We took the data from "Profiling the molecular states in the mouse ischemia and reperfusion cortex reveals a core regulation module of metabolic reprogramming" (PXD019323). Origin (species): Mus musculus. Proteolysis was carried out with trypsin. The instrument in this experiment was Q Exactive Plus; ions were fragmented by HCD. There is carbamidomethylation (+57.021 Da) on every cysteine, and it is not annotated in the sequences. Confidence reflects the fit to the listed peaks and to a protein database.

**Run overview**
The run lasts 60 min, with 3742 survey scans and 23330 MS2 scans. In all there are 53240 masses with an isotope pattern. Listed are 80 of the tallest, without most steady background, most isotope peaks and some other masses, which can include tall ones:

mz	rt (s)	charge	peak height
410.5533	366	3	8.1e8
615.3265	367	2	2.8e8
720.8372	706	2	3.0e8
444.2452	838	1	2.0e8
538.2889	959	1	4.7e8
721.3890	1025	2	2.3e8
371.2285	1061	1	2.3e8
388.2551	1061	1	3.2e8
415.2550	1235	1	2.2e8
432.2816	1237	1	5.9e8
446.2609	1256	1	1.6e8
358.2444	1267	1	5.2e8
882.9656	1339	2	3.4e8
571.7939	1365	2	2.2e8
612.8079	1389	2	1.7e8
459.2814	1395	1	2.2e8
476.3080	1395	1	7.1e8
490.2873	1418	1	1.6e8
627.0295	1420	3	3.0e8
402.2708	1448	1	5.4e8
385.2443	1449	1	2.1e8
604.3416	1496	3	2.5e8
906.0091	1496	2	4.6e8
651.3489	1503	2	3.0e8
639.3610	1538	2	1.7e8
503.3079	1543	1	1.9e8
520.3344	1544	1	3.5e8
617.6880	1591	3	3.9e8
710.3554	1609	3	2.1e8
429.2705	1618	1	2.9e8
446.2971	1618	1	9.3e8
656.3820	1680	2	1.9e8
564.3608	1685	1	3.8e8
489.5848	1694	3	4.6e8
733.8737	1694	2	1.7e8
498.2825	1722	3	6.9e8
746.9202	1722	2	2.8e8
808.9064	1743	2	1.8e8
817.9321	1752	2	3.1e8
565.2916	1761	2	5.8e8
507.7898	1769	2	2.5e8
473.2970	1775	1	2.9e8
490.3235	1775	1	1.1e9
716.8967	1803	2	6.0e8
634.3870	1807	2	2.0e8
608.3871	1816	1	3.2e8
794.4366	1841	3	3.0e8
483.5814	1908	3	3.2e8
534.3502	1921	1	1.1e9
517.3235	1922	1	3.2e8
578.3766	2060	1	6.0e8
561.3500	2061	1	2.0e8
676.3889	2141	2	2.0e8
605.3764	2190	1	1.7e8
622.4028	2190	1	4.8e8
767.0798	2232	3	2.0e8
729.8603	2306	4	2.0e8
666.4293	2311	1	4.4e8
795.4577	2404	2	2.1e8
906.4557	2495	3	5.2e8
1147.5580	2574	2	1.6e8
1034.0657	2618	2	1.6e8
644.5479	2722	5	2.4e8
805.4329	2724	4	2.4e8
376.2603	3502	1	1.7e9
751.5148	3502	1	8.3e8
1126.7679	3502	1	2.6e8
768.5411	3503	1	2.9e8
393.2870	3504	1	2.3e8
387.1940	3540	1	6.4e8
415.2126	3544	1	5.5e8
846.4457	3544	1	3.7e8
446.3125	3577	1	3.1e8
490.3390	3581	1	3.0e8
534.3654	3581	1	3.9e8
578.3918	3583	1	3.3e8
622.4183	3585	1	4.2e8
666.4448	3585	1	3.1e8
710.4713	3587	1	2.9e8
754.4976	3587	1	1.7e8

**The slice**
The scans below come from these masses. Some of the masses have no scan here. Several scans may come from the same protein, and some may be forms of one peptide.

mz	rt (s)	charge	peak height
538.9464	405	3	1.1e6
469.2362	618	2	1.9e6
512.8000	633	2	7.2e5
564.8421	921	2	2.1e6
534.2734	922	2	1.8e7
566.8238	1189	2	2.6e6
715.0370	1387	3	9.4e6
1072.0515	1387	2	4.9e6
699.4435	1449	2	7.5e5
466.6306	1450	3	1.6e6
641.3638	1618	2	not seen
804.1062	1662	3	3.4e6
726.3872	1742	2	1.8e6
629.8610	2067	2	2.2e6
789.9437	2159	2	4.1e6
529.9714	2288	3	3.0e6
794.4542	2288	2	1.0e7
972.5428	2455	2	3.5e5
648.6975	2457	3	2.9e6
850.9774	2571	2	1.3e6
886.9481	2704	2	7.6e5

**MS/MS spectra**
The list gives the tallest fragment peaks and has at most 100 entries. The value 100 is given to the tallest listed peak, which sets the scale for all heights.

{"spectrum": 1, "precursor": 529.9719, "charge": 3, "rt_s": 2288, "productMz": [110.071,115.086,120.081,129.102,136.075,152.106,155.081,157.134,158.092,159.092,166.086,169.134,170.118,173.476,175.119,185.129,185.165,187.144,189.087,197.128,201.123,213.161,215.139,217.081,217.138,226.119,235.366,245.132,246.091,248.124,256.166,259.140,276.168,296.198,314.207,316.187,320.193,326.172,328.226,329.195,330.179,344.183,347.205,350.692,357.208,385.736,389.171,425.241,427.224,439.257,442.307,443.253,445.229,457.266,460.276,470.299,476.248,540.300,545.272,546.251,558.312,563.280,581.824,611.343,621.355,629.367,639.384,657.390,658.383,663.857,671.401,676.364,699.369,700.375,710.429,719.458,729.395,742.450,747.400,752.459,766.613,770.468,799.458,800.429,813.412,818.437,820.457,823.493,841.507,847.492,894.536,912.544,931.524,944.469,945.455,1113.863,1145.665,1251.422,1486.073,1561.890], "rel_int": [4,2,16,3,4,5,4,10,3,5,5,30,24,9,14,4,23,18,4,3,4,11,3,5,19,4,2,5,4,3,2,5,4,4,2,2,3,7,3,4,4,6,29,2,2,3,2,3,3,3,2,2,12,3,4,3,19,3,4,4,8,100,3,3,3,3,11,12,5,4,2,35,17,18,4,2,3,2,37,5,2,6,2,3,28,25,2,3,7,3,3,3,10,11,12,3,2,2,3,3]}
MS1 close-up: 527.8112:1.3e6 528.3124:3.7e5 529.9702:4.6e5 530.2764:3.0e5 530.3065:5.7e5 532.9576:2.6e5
Putative peptide: VLTEK(hib)LAAISEATR
ID confidence: 90%
Peak labels: 157.134 [int LA-CO] | 158.092 [y1-NH3] | 175.119 [y1] | 185.129 [int LA] | 185.165 [a2] | 187.144 [int LT-CO] | 189.087 [int SE-CO] | 197.128 [int LT-H2O] | 201.123 [int IS] | 213.161 [b2] | 215.139 [int LT] | 217.081 [int SE] | 256.166 [int LAA] | 259.140 [y2-NH3] | 276.168 [y2] | 296.198 [b3-H2O] | 314.207 [b3] | 316.187 [int EK(hib)-CO] | 320.193 [b5-H2O++] | 326.172 [int EK(hib)-H2O] | 328.226 [int K(hib)L] | 329.195 [b5++] | 330.179 [y3-NH3] | 344.183 [int EK(hib)] | 347.205 [y3] | 385.736 [b6++] | 389.171 [int SEAT] | 425.241 [b4-H2O] | 443.253 [b4] | 445.229 [int TEK(hib)] | 457.266 [y9-H2O++] | 470.299 [int K(hib)LAA] | 476.248 [y4] | 545.272 [y5-H2O] | 546.251 [y5-NH3] | 558.312 [int LTEK(hib)] | 563.280 [y5] | 621.355 [b11++] | 657.390 [b5] | 676.364 [y6] | 729.395 [y7-H2O] | 747.400 [y7] | 752.459 [b6-H2O] | 770.468 [b6] | 800.429 [y8-H2O] | 818.437 [y8] | 823.493 [b7-H2O] | 841.507 [b7] | 894.536 [b8-H2O] | 912.544 [b8] | 931.524 [y9] | 1145.665 [y10]

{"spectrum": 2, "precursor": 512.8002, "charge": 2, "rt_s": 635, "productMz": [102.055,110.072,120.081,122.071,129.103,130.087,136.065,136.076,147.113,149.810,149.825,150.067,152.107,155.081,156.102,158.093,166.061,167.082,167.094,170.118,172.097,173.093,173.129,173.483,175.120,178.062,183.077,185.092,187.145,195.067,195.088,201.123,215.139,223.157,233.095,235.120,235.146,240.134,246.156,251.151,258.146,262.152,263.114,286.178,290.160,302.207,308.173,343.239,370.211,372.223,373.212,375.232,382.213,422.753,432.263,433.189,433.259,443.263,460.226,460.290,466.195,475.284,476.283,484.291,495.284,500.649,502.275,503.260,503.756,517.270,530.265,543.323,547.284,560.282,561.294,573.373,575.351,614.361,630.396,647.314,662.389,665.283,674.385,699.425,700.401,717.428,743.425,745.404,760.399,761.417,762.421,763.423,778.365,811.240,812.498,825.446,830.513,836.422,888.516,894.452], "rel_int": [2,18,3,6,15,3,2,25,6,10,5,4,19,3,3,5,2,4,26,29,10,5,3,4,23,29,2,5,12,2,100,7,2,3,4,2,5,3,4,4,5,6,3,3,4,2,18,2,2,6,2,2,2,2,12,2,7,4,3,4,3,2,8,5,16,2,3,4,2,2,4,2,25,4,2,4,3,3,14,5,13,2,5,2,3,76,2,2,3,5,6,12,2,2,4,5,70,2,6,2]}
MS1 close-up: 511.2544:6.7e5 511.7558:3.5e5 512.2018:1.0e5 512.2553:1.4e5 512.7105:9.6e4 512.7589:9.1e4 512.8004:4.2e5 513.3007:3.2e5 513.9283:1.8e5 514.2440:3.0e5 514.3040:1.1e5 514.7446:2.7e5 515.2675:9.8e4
Putative peptide: GHLSGLAK(hib)R
ID confidence: 90%
Peak labels: 110.072 [imm. H] | 158.093 [y1-NH3] | 167.094 [a2] | 173.129 [int LS-CO] | 175.120 [y1] | 195.088 [b2] | 201.123 [int LS] | 223.157 [int HL-CO] | 240.134 [int LSG-H2O] | 251.151 [int HL] | 258.146 [int LSG] | 286.178 [int AK(hib)] | 290.160 [b3-H2O] | 308.173 [b3] | 372.223 [y2-NH3] | 443.263 [y3-NH3] | 460.290 [y3] | 475.284 [y8-H2O++] | 484.291 [y8++] | 573.373 [y4] | 630.396 [y5] | 700.401 [y6-NH3] | 717.428 [y6] | 812.498 [y7-H2O] | 830.513 [y7]

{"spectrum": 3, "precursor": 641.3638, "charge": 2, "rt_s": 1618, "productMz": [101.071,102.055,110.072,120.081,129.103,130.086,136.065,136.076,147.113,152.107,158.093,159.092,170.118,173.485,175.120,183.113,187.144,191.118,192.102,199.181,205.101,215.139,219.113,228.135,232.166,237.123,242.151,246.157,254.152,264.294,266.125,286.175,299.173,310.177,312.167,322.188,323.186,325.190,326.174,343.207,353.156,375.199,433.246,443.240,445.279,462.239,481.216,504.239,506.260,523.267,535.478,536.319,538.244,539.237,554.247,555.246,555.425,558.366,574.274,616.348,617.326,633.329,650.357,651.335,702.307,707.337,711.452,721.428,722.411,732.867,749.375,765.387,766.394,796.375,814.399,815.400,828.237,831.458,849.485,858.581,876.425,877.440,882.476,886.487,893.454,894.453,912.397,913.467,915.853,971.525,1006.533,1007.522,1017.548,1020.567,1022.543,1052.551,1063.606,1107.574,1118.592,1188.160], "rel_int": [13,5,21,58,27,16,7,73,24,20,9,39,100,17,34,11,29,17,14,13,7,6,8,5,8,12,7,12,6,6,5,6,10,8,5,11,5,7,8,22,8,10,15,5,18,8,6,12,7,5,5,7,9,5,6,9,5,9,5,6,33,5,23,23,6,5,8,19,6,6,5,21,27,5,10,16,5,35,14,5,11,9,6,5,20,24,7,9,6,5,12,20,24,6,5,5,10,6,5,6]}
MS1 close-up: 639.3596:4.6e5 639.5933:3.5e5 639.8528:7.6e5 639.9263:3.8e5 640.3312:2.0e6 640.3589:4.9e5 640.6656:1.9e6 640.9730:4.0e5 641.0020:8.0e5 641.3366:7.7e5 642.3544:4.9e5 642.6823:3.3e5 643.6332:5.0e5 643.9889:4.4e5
Putative peptide: FAK(hib)QYINAIK
ID confidence: 75%
Lower-ranked matches: anything else (25%)
Peak labels: 101.071 [imm. Q] | 120.081 [imm. F] | 129.103 [y1-H2O] | 130.086 [y1-NH3] | 136.076 [imm. Y] | 147.113 [y1] | 191.118 [a2] | 219.113 [b2] | 299.173 [int INA] | 433.246 [b3] | 445.279 [y4] | 462.239 [int YINA] | 506.260 [int K(hib)QY] | 558.366 [y5] | 707.337 [b5-NH3] | 721.428 [y6] | 849.485 [y7] | 1022.543 [b8] | 1063.606 [y8] | 1118.592 [b9-NH3]

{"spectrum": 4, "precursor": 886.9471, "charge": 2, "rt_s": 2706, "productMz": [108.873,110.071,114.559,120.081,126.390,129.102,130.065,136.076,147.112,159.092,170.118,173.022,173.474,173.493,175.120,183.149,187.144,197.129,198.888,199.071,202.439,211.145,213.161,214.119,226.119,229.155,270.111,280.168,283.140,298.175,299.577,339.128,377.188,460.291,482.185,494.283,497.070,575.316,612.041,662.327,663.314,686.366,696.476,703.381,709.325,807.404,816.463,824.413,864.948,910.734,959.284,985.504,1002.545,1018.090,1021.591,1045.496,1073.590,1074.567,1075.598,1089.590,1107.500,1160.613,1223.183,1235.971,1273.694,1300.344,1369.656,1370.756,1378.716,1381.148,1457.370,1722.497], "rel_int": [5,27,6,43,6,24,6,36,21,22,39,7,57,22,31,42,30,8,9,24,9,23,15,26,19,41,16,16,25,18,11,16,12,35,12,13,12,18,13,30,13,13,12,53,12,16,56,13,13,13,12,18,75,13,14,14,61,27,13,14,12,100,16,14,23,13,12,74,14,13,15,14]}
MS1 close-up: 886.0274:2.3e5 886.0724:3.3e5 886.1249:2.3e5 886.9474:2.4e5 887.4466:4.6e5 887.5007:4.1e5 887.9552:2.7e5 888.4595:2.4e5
Putative peptide: ESADPLSAWLQDAK(hib)R
ID confidence: 90%
Peak labels: 159.092 [imm. W] | 175.120 [y1] | 199.071 [b2-H2O] | 270.111 [b3-H2O] | 460.291 [y3] | 482.185 [b5-H2O] | 575.316 [y4] | 703.381 [y5] | 816.463 [y6] | 985.504 [y7-NH3] | 1002.545 [y7] | 1073.590 [y8] | 1160.613 [y9] | 1273.694 [y10] | 1370.756 [y11]

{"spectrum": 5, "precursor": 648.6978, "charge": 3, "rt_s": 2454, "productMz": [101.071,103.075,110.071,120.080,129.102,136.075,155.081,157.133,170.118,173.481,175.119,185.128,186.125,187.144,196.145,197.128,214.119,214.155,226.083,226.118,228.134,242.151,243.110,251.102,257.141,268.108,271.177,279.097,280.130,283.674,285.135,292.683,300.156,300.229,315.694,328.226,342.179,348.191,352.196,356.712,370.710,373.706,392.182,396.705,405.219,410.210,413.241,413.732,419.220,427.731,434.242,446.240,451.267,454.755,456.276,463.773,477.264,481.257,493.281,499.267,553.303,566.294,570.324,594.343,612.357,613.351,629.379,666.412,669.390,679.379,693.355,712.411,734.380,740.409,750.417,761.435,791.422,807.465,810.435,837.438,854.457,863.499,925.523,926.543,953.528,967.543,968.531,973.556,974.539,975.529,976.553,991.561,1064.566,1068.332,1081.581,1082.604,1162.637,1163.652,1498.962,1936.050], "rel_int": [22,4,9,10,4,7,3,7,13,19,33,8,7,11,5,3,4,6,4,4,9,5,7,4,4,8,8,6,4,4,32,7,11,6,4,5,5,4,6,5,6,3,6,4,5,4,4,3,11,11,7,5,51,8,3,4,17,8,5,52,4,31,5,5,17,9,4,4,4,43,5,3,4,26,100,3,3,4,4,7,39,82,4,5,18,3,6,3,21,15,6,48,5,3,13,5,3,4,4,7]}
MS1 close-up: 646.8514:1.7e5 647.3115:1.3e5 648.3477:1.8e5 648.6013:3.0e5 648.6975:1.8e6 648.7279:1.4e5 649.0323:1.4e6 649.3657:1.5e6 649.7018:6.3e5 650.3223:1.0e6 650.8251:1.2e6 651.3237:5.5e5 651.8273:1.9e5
Putative peptide: FHK(hib)LQNVQIALDYLR
ID confidence: 90%
Peak labels: 101.071 [imm. Q] | 110.071 [imm. H] | 120.080 [imm. F] | 136.075 [imm. Y] | 157.133 [int IA-CO] | 175.119 [y1] | 185.128 [int IA] | 186.125 [int NV-CO] | 214.119 [int NV] | 214.155 [int LQ-CO] | 228.134 [int VQ] | 242.151 [int LQ] | 243.110 [int QN] | 251.102 [int DY-CO] | 257.141 [a2] | 271.177 [y2-NH3] | 279.097 [int DY] | 285.135 [b2] | 300.156 [int ALD] | 300.229 [int K(hib)L-CO] | 328.226 [int K(hib)L] | 342.179 [int QNV] | 352.196 [int HK(hib)] | 370.710 [b5++] | 392.182 [int LDY] | 413.241 [int IALD] | 419.220 [b6-NH3++] | 427.731 [b6++] | 434.242 [y3-NH3] | 451.267 [y3] | 477.264 [b7++] | 481.257 [b3-H2O] | 499.267 [b3] | 566.294 [y4] | 570.324 [int K(hib)LQN] | 594.343 [b4-H2O] | 612.357 [b4] | 679.379 [y5] | 712.411 [a5] | 740.409 [b5] | 750.417 [y6] | 854.457 [b6] | 863.499 [y7] | 925.523 [a7] | 953.528 [b7] | 973.556 [y8-H2O] | 974.539 [y8-NH3] | 991.561 [y8] | 1081.581 [b8]

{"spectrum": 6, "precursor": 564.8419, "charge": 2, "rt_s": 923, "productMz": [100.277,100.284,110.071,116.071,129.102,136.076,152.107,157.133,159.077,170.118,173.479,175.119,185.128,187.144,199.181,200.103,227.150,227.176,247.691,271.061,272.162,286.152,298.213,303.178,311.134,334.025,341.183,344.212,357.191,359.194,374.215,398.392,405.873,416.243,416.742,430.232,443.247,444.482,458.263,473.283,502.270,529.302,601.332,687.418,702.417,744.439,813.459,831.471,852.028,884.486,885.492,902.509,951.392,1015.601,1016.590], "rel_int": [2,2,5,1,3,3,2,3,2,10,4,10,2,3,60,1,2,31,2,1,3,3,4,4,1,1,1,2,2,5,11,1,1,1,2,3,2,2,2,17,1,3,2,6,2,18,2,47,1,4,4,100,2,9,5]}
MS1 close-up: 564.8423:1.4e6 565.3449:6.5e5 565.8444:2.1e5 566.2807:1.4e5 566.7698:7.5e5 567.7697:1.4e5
Putative peptide: LLASGK(hib)VAQR
ID confidence: 90%
Peak labels: 157.133 [int LA-CO] | 159.077 [int AS] | 175.119 [y1] | 185.128 [int LA] | 199.181 [a2] | 200.103 [int AQ] | 227.176 [b2] | 272.162 [int GK(hib)] | 286.152 [y2-NH3] | 298.213 [b3] | 303.178 [y2] | 341.183 [int SGK(hib)-H2O] | 344.212 [y5++] | 357.191 [y3-NH3] | 359.194 [int SGK(hib)] | 374.215 [y3] | 416.243 [y7++] | 430.232 [int ASGK(hib)] | 443.247 [y8-NH3++] | 458.263 [int SGK(hib)V] | 473.283 [y4] | 687.418 [y5] | 744.439 [y6] | 813.459 [y7-H2O] | 831.471 [y7] | 902.509 [y8] | 1015.601 [y9]

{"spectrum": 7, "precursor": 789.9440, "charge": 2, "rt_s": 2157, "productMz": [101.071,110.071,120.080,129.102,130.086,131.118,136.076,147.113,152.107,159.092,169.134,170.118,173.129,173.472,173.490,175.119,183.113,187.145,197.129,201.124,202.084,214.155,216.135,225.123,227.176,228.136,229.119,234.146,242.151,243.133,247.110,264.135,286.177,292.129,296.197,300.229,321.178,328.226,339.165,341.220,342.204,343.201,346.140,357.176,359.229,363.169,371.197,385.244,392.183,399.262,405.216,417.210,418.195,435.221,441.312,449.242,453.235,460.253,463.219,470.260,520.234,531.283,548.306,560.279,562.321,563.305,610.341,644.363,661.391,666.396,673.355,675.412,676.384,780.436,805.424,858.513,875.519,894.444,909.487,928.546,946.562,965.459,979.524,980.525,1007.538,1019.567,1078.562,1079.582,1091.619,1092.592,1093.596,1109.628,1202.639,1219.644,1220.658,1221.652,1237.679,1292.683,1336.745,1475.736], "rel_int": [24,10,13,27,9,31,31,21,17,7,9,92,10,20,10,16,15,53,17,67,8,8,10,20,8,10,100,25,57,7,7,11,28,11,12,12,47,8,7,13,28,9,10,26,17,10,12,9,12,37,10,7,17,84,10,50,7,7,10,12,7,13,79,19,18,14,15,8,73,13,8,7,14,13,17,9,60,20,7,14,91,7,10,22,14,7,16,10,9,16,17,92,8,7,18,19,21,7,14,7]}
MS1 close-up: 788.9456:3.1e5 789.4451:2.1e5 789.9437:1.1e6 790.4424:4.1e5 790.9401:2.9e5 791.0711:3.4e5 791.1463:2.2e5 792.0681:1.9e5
Putative peptide: LDLQYAK(hib)LLNSSK
ID confidence: 90%
Peak labels: 101.071 [imm. Q] | 129.102 [y1-H2O] | 130.086 [y1-NH3] | 136.076 [imm. Y] | 147.113 [y1] | 201.124 [a2] | 202.084 [int NS] | 214.155 [int LQ-CO] | 216.135 [y2-H2O] | 227.176 [int LL] | 228.136 [int LN] | 229.119 [b2] | 234.146 [y2] | 242.151 [int LQ] | 264.135 [int QY-CO] | 286.177 [int AK(hib)] | 292.129 [int QY] | 300.229 [int K(hib)L-CO] | 321.178 [y3] | 328.226 [int K(hib)L] | 341.220 [int LLN] | 342.204 [b3] | 357.176 [int DLQ] | 363.169 [int QYA] | 399.262 [int AK(hib)L] | 405.216 [int LQY] | 417.210 [y4-H2O] | 418.195 [y4-NH3] | 435.221 [y4] | 441.312 [int K(hib)LL] | 449.242 [int YAK(hib)] | 453.235 [b4-NH3] | 470.260 [b4] | 531.283 [y5-NH3] | 548.306 [y5] | 562.321 [int YAK(hib)L] | 610.341 [y10-H2O++] | 644.363 [y6-NH3] | 661.391 [y6] | 875.519 [y7] | 928.546 [y8-H2O] | 946.562 [y8] | 1091.619 [y9-H2O] | 1092.592 [y9-NH3] | 1093.596 [y9-NH3 iso1] | 1109.628 [y9] | 1220.658 [y10-NH3] | 1221.652 [y10-NH3 iso1] | 1237.679 [y10]

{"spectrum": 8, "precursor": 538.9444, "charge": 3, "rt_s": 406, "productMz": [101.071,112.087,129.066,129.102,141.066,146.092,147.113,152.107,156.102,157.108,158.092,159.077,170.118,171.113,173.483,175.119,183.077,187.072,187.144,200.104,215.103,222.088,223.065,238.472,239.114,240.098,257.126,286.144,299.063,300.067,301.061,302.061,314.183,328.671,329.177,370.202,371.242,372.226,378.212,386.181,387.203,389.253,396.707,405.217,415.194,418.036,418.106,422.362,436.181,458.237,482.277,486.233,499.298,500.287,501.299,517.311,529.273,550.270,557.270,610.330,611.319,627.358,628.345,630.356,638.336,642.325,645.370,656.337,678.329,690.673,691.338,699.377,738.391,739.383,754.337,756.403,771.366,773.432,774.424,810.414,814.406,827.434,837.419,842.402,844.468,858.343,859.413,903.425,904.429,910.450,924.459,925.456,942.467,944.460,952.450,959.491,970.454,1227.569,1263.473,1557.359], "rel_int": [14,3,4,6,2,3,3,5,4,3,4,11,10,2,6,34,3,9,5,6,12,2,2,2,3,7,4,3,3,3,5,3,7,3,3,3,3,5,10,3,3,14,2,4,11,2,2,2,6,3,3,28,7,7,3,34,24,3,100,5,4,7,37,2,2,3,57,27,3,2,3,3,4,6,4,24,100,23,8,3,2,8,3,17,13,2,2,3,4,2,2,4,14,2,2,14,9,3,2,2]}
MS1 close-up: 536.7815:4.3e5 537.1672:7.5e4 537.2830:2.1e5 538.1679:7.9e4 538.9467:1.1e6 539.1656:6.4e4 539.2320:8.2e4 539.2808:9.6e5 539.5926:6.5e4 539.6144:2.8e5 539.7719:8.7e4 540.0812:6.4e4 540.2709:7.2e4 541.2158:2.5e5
Putative peptide: REEAAVDAQQQK(hib)R
ID confidence: 90%
Peak labels: 101.071 [imm. Q] | 112.087 [imm. R-NH3] | 157.108 [y1-H2O] | 158.092 [y1-NH3] | 159.077 [int DA-CO] | 171.113 [int AV] | 175.119 [y1] | 187.072 [int DA] | 200.104 [int AQ] | 215.103 [int VD] | 257.126 [int QQ] | 328.671 [b6++] | 371.242 [y2-H2O] | 372.226 [y2-NH3] | 387.203 [a3] | 389.253 [y2] | 415.194 [b3] | 458.237 [a4] | 486.233 [b4] | 499.298 [y3-H2O] | 500.287 [y3-NH3] | 517.311 [y3] | 529.273 [a5] | 557.270 [b5] | 627.358 [y4-H2O] | 628.345 [y4-NH3] | 645.370 [y4] | 656.337 [b6] | 754.337 [b7-NH3] | 756.403 [y5-NH3] | 771.366 [b7] | 773.432 [y5] | 814.406 [a8] | 827.434 [y6-NH3] | 842.402 [b8] | 844.468 [y6] | 942.467 [y7-NH3] | 952.450 [b9-H2O] | 959.491 [y7] | 970.454 [b9]

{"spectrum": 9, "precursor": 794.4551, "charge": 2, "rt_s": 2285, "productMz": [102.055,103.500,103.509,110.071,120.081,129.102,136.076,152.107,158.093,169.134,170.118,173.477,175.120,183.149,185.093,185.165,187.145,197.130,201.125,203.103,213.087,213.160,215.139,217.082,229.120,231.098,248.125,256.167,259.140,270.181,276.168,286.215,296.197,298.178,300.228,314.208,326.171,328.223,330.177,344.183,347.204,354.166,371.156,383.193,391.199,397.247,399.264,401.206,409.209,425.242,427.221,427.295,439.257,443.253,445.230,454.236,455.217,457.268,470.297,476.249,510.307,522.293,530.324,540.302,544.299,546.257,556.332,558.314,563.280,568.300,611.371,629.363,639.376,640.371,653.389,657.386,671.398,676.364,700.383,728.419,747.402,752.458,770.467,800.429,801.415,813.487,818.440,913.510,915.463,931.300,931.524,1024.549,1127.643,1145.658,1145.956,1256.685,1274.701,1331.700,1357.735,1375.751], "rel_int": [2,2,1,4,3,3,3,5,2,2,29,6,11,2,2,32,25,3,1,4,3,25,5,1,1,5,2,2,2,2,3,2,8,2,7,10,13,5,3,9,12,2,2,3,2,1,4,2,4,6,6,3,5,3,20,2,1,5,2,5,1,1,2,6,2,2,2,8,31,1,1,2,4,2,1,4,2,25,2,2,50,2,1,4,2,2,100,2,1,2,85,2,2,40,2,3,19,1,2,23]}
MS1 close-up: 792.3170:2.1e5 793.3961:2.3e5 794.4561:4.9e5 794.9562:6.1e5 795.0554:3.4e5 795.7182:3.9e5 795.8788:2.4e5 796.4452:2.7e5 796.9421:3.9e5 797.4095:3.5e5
The same neutral mass as scan 1, at another charge and at about the same time. Recurring here: scan 1's y3, y4, y5, y6, y7, y8, y9 and y10.
Putative peptide: VLTEK(hib)LAAISEATR
ID confidence: 90%
Peak labels: 102.055 [imm. E] | 158.093 [y1-NH3] | 175.120 [y1] | 185.165 [a2] | 187.145 [int LT-CO] | 197.130 [int LT-H2O] | 201.125 [int IS] | 203.103 [int TE-CO] | 213.087 [int TE-H2O] | 213.160 [b2] | 215.139 [int LT] | 217.082 [int SE] | 231.098 [int TE] | 256.167 [int LAA] | 259.140 [y2-NH3] | 276.168 [y2] | 286.215 [a3] | 296.197 [b3-H2O] | 300.228 [int K(hib)L-CO] | 314.208 [b3] | 326.171 [int EK(hib)-H2O] | 328.223 [int K(hib)L] | 330.177 [y3-NH3] | 344.183 [int EK(hib)] | 347.204 [y3] | 399.264 [int K(hib)LA] | 401.206 [y8-NH3++] | 425.242 [b4-H2O] | 427.221 [int TEK(hib)-H2O] | 439.257 [int EK(hib)L-H2O] | 443.253 [b4] | 445.230 [int TEK(hib)] | 457.268 [int EK(hib)L] | 470.297 [int K(hib)LAA] | 476.249 [y4] | 546.257 [y5-NH3] | 558.314 [int LTEK(hib)] | 563.280 [y5] | 639.376 [b5-H2O] | 657.386 [b5] | 676.364 [y6] | 747.402 [y7] | 752.458 [b6-H2O] | 770.467 [b6] | 800.429 [y8-H2O] | 801.415 [y8-NH3] | 818.440 [y8] | 913.510 [y9-H2O] | 931.524 [y9] | 1127.643 [y10-H2O] | 1145.658 [y10] | 1256.685 [y11-H2O] | 1274.701 [y11] | 1357.735 [y12-H2O] | 1375.751 [y12]

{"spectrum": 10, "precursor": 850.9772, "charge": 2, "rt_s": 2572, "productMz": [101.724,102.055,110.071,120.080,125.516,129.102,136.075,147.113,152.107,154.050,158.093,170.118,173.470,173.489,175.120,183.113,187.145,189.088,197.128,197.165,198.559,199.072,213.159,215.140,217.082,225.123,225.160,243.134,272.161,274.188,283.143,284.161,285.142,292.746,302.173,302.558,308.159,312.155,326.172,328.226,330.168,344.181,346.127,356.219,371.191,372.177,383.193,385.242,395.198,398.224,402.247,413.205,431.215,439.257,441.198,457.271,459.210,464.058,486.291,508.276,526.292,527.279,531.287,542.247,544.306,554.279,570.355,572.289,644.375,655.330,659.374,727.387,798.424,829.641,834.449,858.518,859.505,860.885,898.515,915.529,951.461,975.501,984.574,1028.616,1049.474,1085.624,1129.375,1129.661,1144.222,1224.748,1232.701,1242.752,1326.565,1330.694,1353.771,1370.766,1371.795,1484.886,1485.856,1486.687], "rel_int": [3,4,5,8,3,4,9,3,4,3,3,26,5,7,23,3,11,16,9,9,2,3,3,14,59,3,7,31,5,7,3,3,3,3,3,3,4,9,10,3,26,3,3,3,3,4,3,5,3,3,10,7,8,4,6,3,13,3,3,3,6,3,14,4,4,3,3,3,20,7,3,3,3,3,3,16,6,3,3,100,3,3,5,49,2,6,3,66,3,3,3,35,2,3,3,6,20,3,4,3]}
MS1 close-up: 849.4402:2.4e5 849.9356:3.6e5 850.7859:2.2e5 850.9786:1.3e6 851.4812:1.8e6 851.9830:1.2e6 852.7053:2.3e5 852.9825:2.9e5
Putative peptide: SELELTLGK(hib)LEQVR
ID confidence: 90%
Peak labels: 102.055 [imm. E] | 158.093 [y1-NH3] | 175.120 [y1] | 187.145 [int LT-CO] | 189.088 [a2] | 197.128 [int LT-H2O] | 199.072 [b2-H2O] | 215.140 [int LT] | 217.082 [b2] | 225.123 [int EL-H2O] | 243.134 [int EL] | 272.161 [int GK(hib)] | 274.188 [y2] | 302.173 [a3] | 312.155 [b3-H2O] | 326.172 [int ELT-H2O] | 328.226 [int K(hib)L] | 330.168 [b3] | 344.181 [int ELT] | 356.219 [int LEL] | 371.191 [int LEQ] | 372.177 [int ELE] | 402.247 [y3] | 431.215 [a4] | 439.257 [int K(hib)LE-H2O] | 441.198 [b4-H2O] | 457.271 [int K(hib)LE] | 459.210 [b4] | 486.291 [int TLGK(hib)] | 531.287 [y4] | 554.279 [b5-H2O] | 572.289 [b5] | 644.375 [y5] | 655.330 [b6-H2O] | 915.529 [y7] | 1028.616 [y8] | 1129.661 [y9] | 1224.748 [y10-H2O] | 1242.752 [y10] | 1353.771 [y11-H2O] | 1371.795 [y11] | 1484.886 [y12]

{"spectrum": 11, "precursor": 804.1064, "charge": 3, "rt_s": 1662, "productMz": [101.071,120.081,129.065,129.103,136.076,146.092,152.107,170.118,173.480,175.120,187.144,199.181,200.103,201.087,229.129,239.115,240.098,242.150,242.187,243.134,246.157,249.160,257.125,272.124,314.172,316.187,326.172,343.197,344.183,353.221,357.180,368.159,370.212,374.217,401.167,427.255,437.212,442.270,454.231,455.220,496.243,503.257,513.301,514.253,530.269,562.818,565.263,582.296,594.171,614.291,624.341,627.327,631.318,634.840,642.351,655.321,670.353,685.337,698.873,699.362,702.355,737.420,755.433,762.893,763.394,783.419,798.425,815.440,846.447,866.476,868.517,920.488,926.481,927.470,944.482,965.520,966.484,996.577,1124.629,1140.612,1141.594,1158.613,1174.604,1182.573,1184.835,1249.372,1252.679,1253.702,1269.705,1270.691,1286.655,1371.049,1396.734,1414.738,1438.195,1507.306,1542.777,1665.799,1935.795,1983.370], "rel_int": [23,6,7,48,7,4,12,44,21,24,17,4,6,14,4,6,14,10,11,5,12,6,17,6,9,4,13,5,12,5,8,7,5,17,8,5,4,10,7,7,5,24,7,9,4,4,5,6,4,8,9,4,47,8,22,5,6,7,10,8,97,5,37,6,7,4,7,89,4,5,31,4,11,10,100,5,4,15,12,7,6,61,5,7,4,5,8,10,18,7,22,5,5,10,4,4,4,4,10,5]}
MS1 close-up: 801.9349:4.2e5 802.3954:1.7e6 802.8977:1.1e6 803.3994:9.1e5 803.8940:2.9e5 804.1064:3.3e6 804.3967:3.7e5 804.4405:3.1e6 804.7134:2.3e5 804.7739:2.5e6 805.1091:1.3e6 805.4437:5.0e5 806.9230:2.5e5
Putative peptide: LKAEAELLQQQK(hib)ELAQEQAR
ID confidence: 90%
Peak labels: 101.071 [imm. Q] | 175.120 [y1] | 200.103 [int AQ] | 201.087 [int AE] | 229.129 [y2-NH3] | 242.150 [int LQ] | 242.187 [b2] | 243.134 [int EL] | 246.157 [y2] | 257.125 [int QQ] | 272.124 [int AEA] | 314.172 [int AEL] | 316.187 [int K(hib)E-CO] | 326.172 [int K(hib)E-H2O] | 343.197 [int QK(hib)] | 344.183 [int K(hib)E] | 370.212 [int LQQ] | 374.217 [y3] | 401.167 [int AEAE] | 427.255 [int AELL] | 442.270 [b4] | 503.257 [y4] | 513.301 [b5] | 562.818 [b10++] | 614.291 [y5-NH3] | 624.341 [b6-H2O] | 631.318 [y5] | 634.840 [y10-H2O++] | 642.351 [b6] | 685.337 [y6-NH3] | 698.873 [y11-H2O++] | 699.362 [y11-NH3++] | 702.355 [y6] | 737.420 [b7-H2O] | 755.433 [b7] | 762.893 [y12-H2O++] | 763.394 [y12-NH3++] | 798.425 [b13++] | 815.440 [y7] | 868.517 [b8] | 926.481 [y8-H2O] | 927.470 [y8-NH3] | 944.482 [y8] | 996.577 [b9] | 1124.629 [b10] | 1140.612 [y9-H2O] | 1141.594 [y9-NH3] | 1158.613 [y9] | 1252.679 [b11] | 1286.655 [y10] | 1396.734 [y11-H2O] | 1414.738 [y11] | 1542.777 [y12]

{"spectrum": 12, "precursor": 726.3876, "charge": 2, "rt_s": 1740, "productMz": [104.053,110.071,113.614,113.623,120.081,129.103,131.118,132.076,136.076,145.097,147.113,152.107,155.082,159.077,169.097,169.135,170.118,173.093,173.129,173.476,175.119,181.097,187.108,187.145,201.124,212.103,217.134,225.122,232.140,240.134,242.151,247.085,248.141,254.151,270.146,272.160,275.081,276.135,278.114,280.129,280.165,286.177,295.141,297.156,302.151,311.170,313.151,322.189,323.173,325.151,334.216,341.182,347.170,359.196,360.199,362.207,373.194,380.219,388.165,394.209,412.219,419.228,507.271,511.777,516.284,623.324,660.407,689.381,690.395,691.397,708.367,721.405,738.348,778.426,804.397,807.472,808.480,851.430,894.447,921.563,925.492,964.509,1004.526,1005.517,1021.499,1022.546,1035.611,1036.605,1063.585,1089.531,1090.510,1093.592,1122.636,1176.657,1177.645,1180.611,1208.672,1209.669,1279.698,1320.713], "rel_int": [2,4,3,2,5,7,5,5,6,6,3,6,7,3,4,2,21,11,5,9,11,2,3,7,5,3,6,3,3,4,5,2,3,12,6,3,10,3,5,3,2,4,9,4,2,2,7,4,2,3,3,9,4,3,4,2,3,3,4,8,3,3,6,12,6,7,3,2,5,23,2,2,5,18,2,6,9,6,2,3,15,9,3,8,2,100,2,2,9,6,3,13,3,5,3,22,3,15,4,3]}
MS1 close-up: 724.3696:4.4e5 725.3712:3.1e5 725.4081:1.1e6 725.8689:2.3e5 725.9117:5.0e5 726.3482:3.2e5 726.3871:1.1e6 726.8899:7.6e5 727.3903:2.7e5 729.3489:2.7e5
Putative peptide: ATVSAPFGK(hib)FQGR
ID confidence: 90%
Peak labels: 120.081 [imm. F] | 145.097 [a2] | 155.082 [b2-H2O] | 159.077 [int SA] | 169.097 [int AP] | 173.093 [b2] | 173.129 [int TV-CO] | 175.119 [y1] | 187.108 [int VS] | 201.124 [int TV] | 232.140 [y2] | 248.141 [int FQ-CO] | 254.151 [b3-H2O] | 272.160 [b3] | 276.135 [int FQ] | 302.151 [int PFG] | 334.216 [int K(hib)F-CO] | 341.182 [b4-H2O] | 359.196 [b4] | 360.199 [y3] | 362.207 [int K(hib)F] | 412.219 [b5-H2O] | 419.228 [int FGK(hib)] | 507.271 [y4] | 511.777 [y8++] | 516.284 [int PFGK(hib)] | 721.405 [y5] | 778.426 [y6] | 925.492 [y7] | 1005.517 [y8-NH3] | 1022.546 [y8] | 1093.592 [y9] | 1180.611 [y10] | 1279.698 [y11]

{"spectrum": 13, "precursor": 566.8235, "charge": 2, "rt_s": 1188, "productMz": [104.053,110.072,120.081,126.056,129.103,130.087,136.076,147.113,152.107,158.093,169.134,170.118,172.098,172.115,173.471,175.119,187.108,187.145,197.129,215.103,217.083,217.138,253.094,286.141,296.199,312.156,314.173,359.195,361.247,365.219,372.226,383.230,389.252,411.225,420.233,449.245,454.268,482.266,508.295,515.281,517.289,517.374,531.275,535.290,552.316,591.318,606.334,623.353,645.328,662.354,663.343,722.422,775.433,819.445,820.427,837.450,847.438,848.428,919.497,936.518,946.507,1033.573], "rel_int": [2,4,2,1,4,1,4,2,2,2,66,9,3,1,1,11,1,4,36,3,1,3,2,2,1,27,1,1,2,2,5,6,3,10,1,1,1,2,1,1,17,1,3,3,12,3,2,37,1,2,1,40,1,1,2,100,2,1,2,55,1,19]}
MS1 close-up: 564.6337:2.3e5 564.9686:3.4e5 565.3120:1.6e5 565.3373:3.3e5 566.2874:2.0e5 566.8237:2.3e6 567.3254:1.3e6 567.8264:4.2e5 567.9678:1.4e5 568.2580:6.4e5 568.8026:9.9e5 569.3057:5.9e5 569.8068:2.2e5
Putative peptide: VPVDVAYK(hib)R
ID confidence: 90%
Peak labels: 136.076 [imm. Y] | 158.093 [y1-NH3] | 169.134 [a2] | 175.119 [y1] | 187.108 [int VD-CO] | 197.129 [b2] | 215.103 [int VD] | 286.141 [int DVA] | 296.199 [b3] | 312.156 [int PVD] | 314.173 [int VDV] | 372.226 [y2-NH3] | 383.230 [a4] | 389.252 [y2] | 411.225 [b4] | 482.266 [int PVDVA] | 517.289 [y8++] | 535.290 [y3-NH3] | 552.316 [y3] | 623.353 [y4] | 645.328 [int PVDVAY] | 722.422 [y5] | 819.445 [y6-H2O] | 820.427 [y6-NH3] | 837.450 [y6] | 919.497 [y7-NH3] | 936.518 [y7] | 1033.573 [y8]

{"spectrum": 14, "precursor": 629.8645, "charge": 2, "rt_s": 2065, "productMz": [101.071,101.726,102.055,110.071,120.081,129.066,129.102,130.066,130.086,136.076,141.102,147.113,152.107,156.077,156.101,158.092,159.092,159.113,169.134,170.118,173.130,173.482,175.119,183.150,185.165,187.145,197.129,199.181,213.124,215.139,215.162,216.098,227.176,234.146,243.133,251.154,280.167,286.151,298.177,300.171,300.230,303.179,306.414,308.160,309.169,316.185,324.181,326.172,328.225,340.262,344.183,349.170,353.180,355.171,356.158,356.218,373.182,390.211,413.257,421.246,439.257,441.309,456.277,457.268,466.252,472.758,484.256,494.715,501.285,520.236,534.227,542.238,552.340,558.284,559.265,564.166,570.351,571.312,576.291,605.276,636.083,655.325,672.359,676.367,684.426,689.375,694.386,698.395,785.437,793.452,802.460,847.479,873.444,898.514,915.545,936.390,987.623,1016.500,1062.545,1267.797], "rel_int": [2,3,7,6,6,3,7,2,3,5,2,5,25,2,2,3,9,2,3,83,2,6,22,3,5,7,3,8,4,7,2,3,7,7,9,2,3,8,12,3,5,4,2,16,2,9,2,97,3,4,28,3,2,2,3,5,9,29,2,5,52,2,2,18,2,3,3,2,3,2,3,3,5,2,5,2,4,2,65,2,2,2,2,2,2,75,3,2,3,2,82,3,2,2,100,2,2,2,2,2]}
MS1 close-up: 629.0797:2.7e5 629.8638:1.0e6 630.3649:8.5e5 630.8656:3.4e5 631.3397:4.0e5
Putative peptide: EK(hib)LLLWSQR
ID confidence: 90%
Peak labels: 101.071 [imm. Q] | 102.055 [a1] | 158.092 [y1-NH3] | 159.092 [imm. W] | 175.119 [y1] | 199.181 [int LL-CO] | 216.098 [int SQ] | 227.176 [int LL] | 286.151 [y2-NH3] | 300.171 [int LW] | 300.230 [int K(hib)L-CO] | 303.179 [y2] | 316.185 [a2] | 326.172 [b2-H2O] | 328.225 [int K(hib)L] | 340.262 [int LLL] | 344.183 [b2] | 373.182 [y3-NH3] | 390.211 [y3] | 413.257 [int LLW] | 439.257 [b3-H2O] | 441.309 [int K(hib)LL] | 457.268 [b3] | 552.340 [b4-H2O] | 558.284 [y4-H2O] | 559.265 [y4-NH3] | 570.351 [b4] | 576.291 [y4] | 689.375 [y5] | 785.437 [y6-NH3] | 802.460 [y6] | 898.514 [y7-NH3] | 915.545 [y7]

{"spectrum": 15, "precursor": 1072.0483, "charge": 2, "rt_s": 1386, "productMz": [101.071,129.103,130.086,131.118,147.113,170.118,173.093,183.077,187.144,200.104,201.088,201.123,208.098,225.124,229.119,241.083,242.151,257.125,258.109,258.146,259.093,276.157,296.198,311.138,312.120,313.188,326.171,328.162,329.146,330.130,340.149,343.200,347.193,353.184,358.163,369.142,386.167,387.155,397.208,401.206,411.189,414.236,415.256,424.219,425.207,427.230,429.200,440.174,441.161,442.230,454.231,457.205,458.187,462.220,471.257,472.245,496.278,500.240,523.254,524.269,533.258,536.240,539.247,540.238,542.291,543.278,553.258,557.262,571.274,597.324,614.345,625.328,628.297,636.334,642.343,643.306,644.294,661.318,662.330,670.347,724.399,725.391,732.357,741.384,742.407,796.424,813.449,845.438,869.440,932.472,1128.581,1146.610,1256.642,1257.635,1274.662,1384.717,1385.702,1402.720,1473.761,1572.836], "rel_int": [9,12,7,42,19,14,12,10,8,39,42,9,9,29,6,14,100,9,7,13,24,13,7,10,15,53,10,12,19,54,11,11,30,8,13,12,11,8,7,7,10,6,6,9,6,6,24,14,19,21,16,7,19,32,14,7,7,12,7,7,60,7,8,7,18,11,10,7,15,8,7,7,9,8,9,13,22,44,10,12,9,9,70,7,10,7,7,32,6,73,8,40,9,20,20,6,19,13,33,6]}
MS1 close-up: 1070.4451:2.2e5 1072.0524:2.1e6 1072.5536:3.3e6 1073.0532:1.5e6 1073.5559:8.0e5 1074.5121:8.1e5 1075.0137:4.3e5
Putative peptide: LQAEEVAQQK(hib)SLAQADAEK
ID confidence: 90%
Peak labels: 101.071 [imm. Q] | 129.103 [y1-H2O] | 130.086 [y1-NH3] | 147.113 [y1] | 173.093 [int AE-CO] | 183.077 [int AE-H2O] | 200.104 [int QA] | 201.088 [int AE] | 201.123 [int SL] | 225.124 [b2-NH3] | 229.119 [int EV] | 241.083 [int EE-H2O] | 242.151 [b2] | 257.125 [int QQ] | 258.109 [int ADA] | 258.146 [y2-H2O] | 259.093 [int EE] | 276.157 [y2] | 311.138 [int QAE-H2O] | 312.120 [int AEE-H2O] | 313.188 [b3] | 328.162 [int AQQ] | 329.146 [int QAE] | 330.130 [int AEE] | 340.149 [int EEV-H2O] | 343.200 [int QK(hib)] | 347.193 [y3] | 358.163 [int EEV] | 386.167 [int AQAD] | 387.155 [int ADAE] | 414.236 [a4] | 415.256 [int K(hib)SL] | 424.219 [b4-H2O] | 425.207 [b4-NH3] | 427.230 [int VAQQ] | 429.200 [int AEEV] | 442.230 [b4] | 458.187 [int QAEE] | 462.220 [y4] | 471.257 [int QQK(hib)] | 533.258 [y5] | 543.278 [a5] | 553.258 [b5-H2O] | 571.274 [b5] | 643.306 [y6-H2O] | 644.294 [y6-NH3] | 661.318 [y6] | 670.347 [b6] | 732.357 [y7] | 741.384 [b7] | 845.438 [y8] | 869.440 [b8] | 932.472 [y9] | 1146.610 [y10] | 1256.642 [y11-H2O] | 1257.635 [y11-NH3] | 1274.662 [y11] | 1384.717 [y12-H2O] | 1385.702 [y12-NH3] | 1402.720 [y12] | 1473.761 [y13] | 1572.836 [y14]

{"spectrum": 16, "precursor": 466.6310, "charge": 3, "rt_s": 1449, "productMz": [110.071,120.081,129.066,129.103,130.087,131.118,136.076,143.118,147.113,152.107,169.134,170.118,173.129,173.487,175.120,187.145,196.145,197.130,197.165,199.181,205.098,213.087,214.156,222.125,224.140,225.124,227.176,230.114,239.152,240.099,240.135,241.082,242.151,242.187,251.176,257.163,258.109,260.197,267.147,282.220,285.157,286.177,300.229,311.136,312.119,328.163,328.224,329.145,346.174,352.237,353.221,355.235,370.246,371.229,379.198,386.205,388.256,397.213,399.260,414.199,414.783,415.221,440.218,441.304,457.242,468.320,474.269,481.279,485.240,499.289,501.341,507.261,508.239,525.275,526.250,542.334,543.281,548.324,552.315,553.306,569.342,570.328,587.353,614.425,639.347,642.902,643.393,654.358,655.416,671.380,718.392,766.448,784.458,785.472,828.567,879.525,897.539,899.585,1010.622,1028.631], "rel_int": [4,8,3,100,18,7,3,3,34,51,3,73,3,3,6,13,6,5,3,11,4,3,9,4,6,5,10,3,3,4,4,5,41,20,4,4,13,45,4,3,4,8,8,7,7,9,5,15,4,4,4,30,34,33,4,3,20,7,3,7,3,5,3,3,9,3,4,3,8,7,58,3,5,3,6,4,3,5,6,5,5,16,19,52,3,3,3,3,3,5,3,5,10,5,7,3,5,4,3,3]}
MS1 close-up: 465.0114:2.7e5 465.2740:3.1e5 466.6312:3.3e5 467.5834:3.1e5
Putative peptide: LKQEAK(hib)LLQLK
ID confidence: 90%
Peak labels: 129.103 [y1-H2O] | 130.087 [y1-NH3] | 147.113 [y1] | 242.187 [b2] | 251.176 [y4++] | 260.197 [y2] | 311.136 [int QEA-H2O] | 329.145 [int QEA] | 352.237 [b3-H2O] | 353.221 [b3-NH3] | 355.235 [int LLQ] | 370.246 [b3] | 371.229 [y3-NH3] | 386.205 [int KQE] | 388.256 [y3] | 397.213 [int EAK(hib)-H2O] | 399.260 [int AK(hib)L] | 414.783 [y6++] | 415.221 [int EAK(hib)] | 457.242 [int KQEA] | 468.320 [int LLQL] | 481.279 [b4-H2O] | 499.289 [b4] | 501.341 [y4] | 542.334 [a5] | 543.281 [int QEAK(hib)] | 552.315 [b5-H2O] | 553.306 [b5-NH3] | 570.328 [b5] | 614.425 [y5] | 642.902 [y10++] | 766.448 [b6-H2O] | 784.458 [b6] | 879.525 [b7-H2O] | 897.539 [b7] | 1010.622 [b8] | 1028.631 [y8]

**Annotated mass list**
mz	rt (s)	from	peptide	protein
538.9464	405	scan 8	REEAAVDAQQQK(hib)R	Plec
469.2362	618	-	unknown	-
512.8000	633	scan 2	GHLSGLAK(hib)R	Plec
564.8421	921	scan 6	LLASGK(hib)VAQR	Plec
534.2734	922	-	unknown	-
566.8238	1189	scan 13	VPVDVAYK(hib)R	Plec
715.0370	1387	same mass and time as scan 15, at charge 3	LQAEEVAQQK(hib)SLAQADAEK	Plec
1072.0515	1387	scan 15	LQAEEVAQQK(hib)SLAQADAEK	Plec
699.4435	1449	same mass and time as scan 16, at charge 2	LKQEAK(hib)LLQLK	Plec
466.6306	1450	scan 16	LKQEAK(hib)LLQLK	Plec
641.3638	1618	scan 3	FAK(hib)QYINAIK (uncertain)	Plec, if the peptide is right
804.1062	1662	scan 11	LKAEAELLQQQK(hib)ELAQEQAR	Plec
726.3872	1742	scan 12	ATVSAPFGK(hib)FQGR	Plec
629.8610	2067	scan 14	EK(hib)LLLWSQR	Plec
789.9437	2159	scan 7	LDLQYAK(hib)LLNSSK	Plec
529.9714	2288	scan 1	VLTEK(hib)LAAISEATR	Plec
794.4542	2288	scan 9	VLTEK(hib)LAAISEATR	Plec
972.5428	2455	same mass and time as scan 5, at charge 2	FHK(hib)LQNVQIALDYLR	Plec
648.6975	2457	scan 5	FHK(hib)LQNVQIALDYLR	Plec
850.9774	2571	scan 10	SELELTLGK(hib)LEQVR	Plec
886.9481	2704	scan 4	ESADPLSAWLQDAK(hib)R	Plec

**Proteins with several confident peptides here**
- Scans 1, 2, 4, 5, 6, 7, 8, 9, 10, 11, 12, 13, 14, 15 and 16: 14 peptides of Plectin (Plec, Q9QXS1). These scans cover residues 245-259, 310-318, 573-582, 742-754, 924-932, 1210-1223, 1359-1373, 1549-1561, 1791-1809, 1979-1992, 2470-2489, 2607-2617, 2968-2976 and 3052-3064 of its 4691 residues. Scan 3 may belong here too.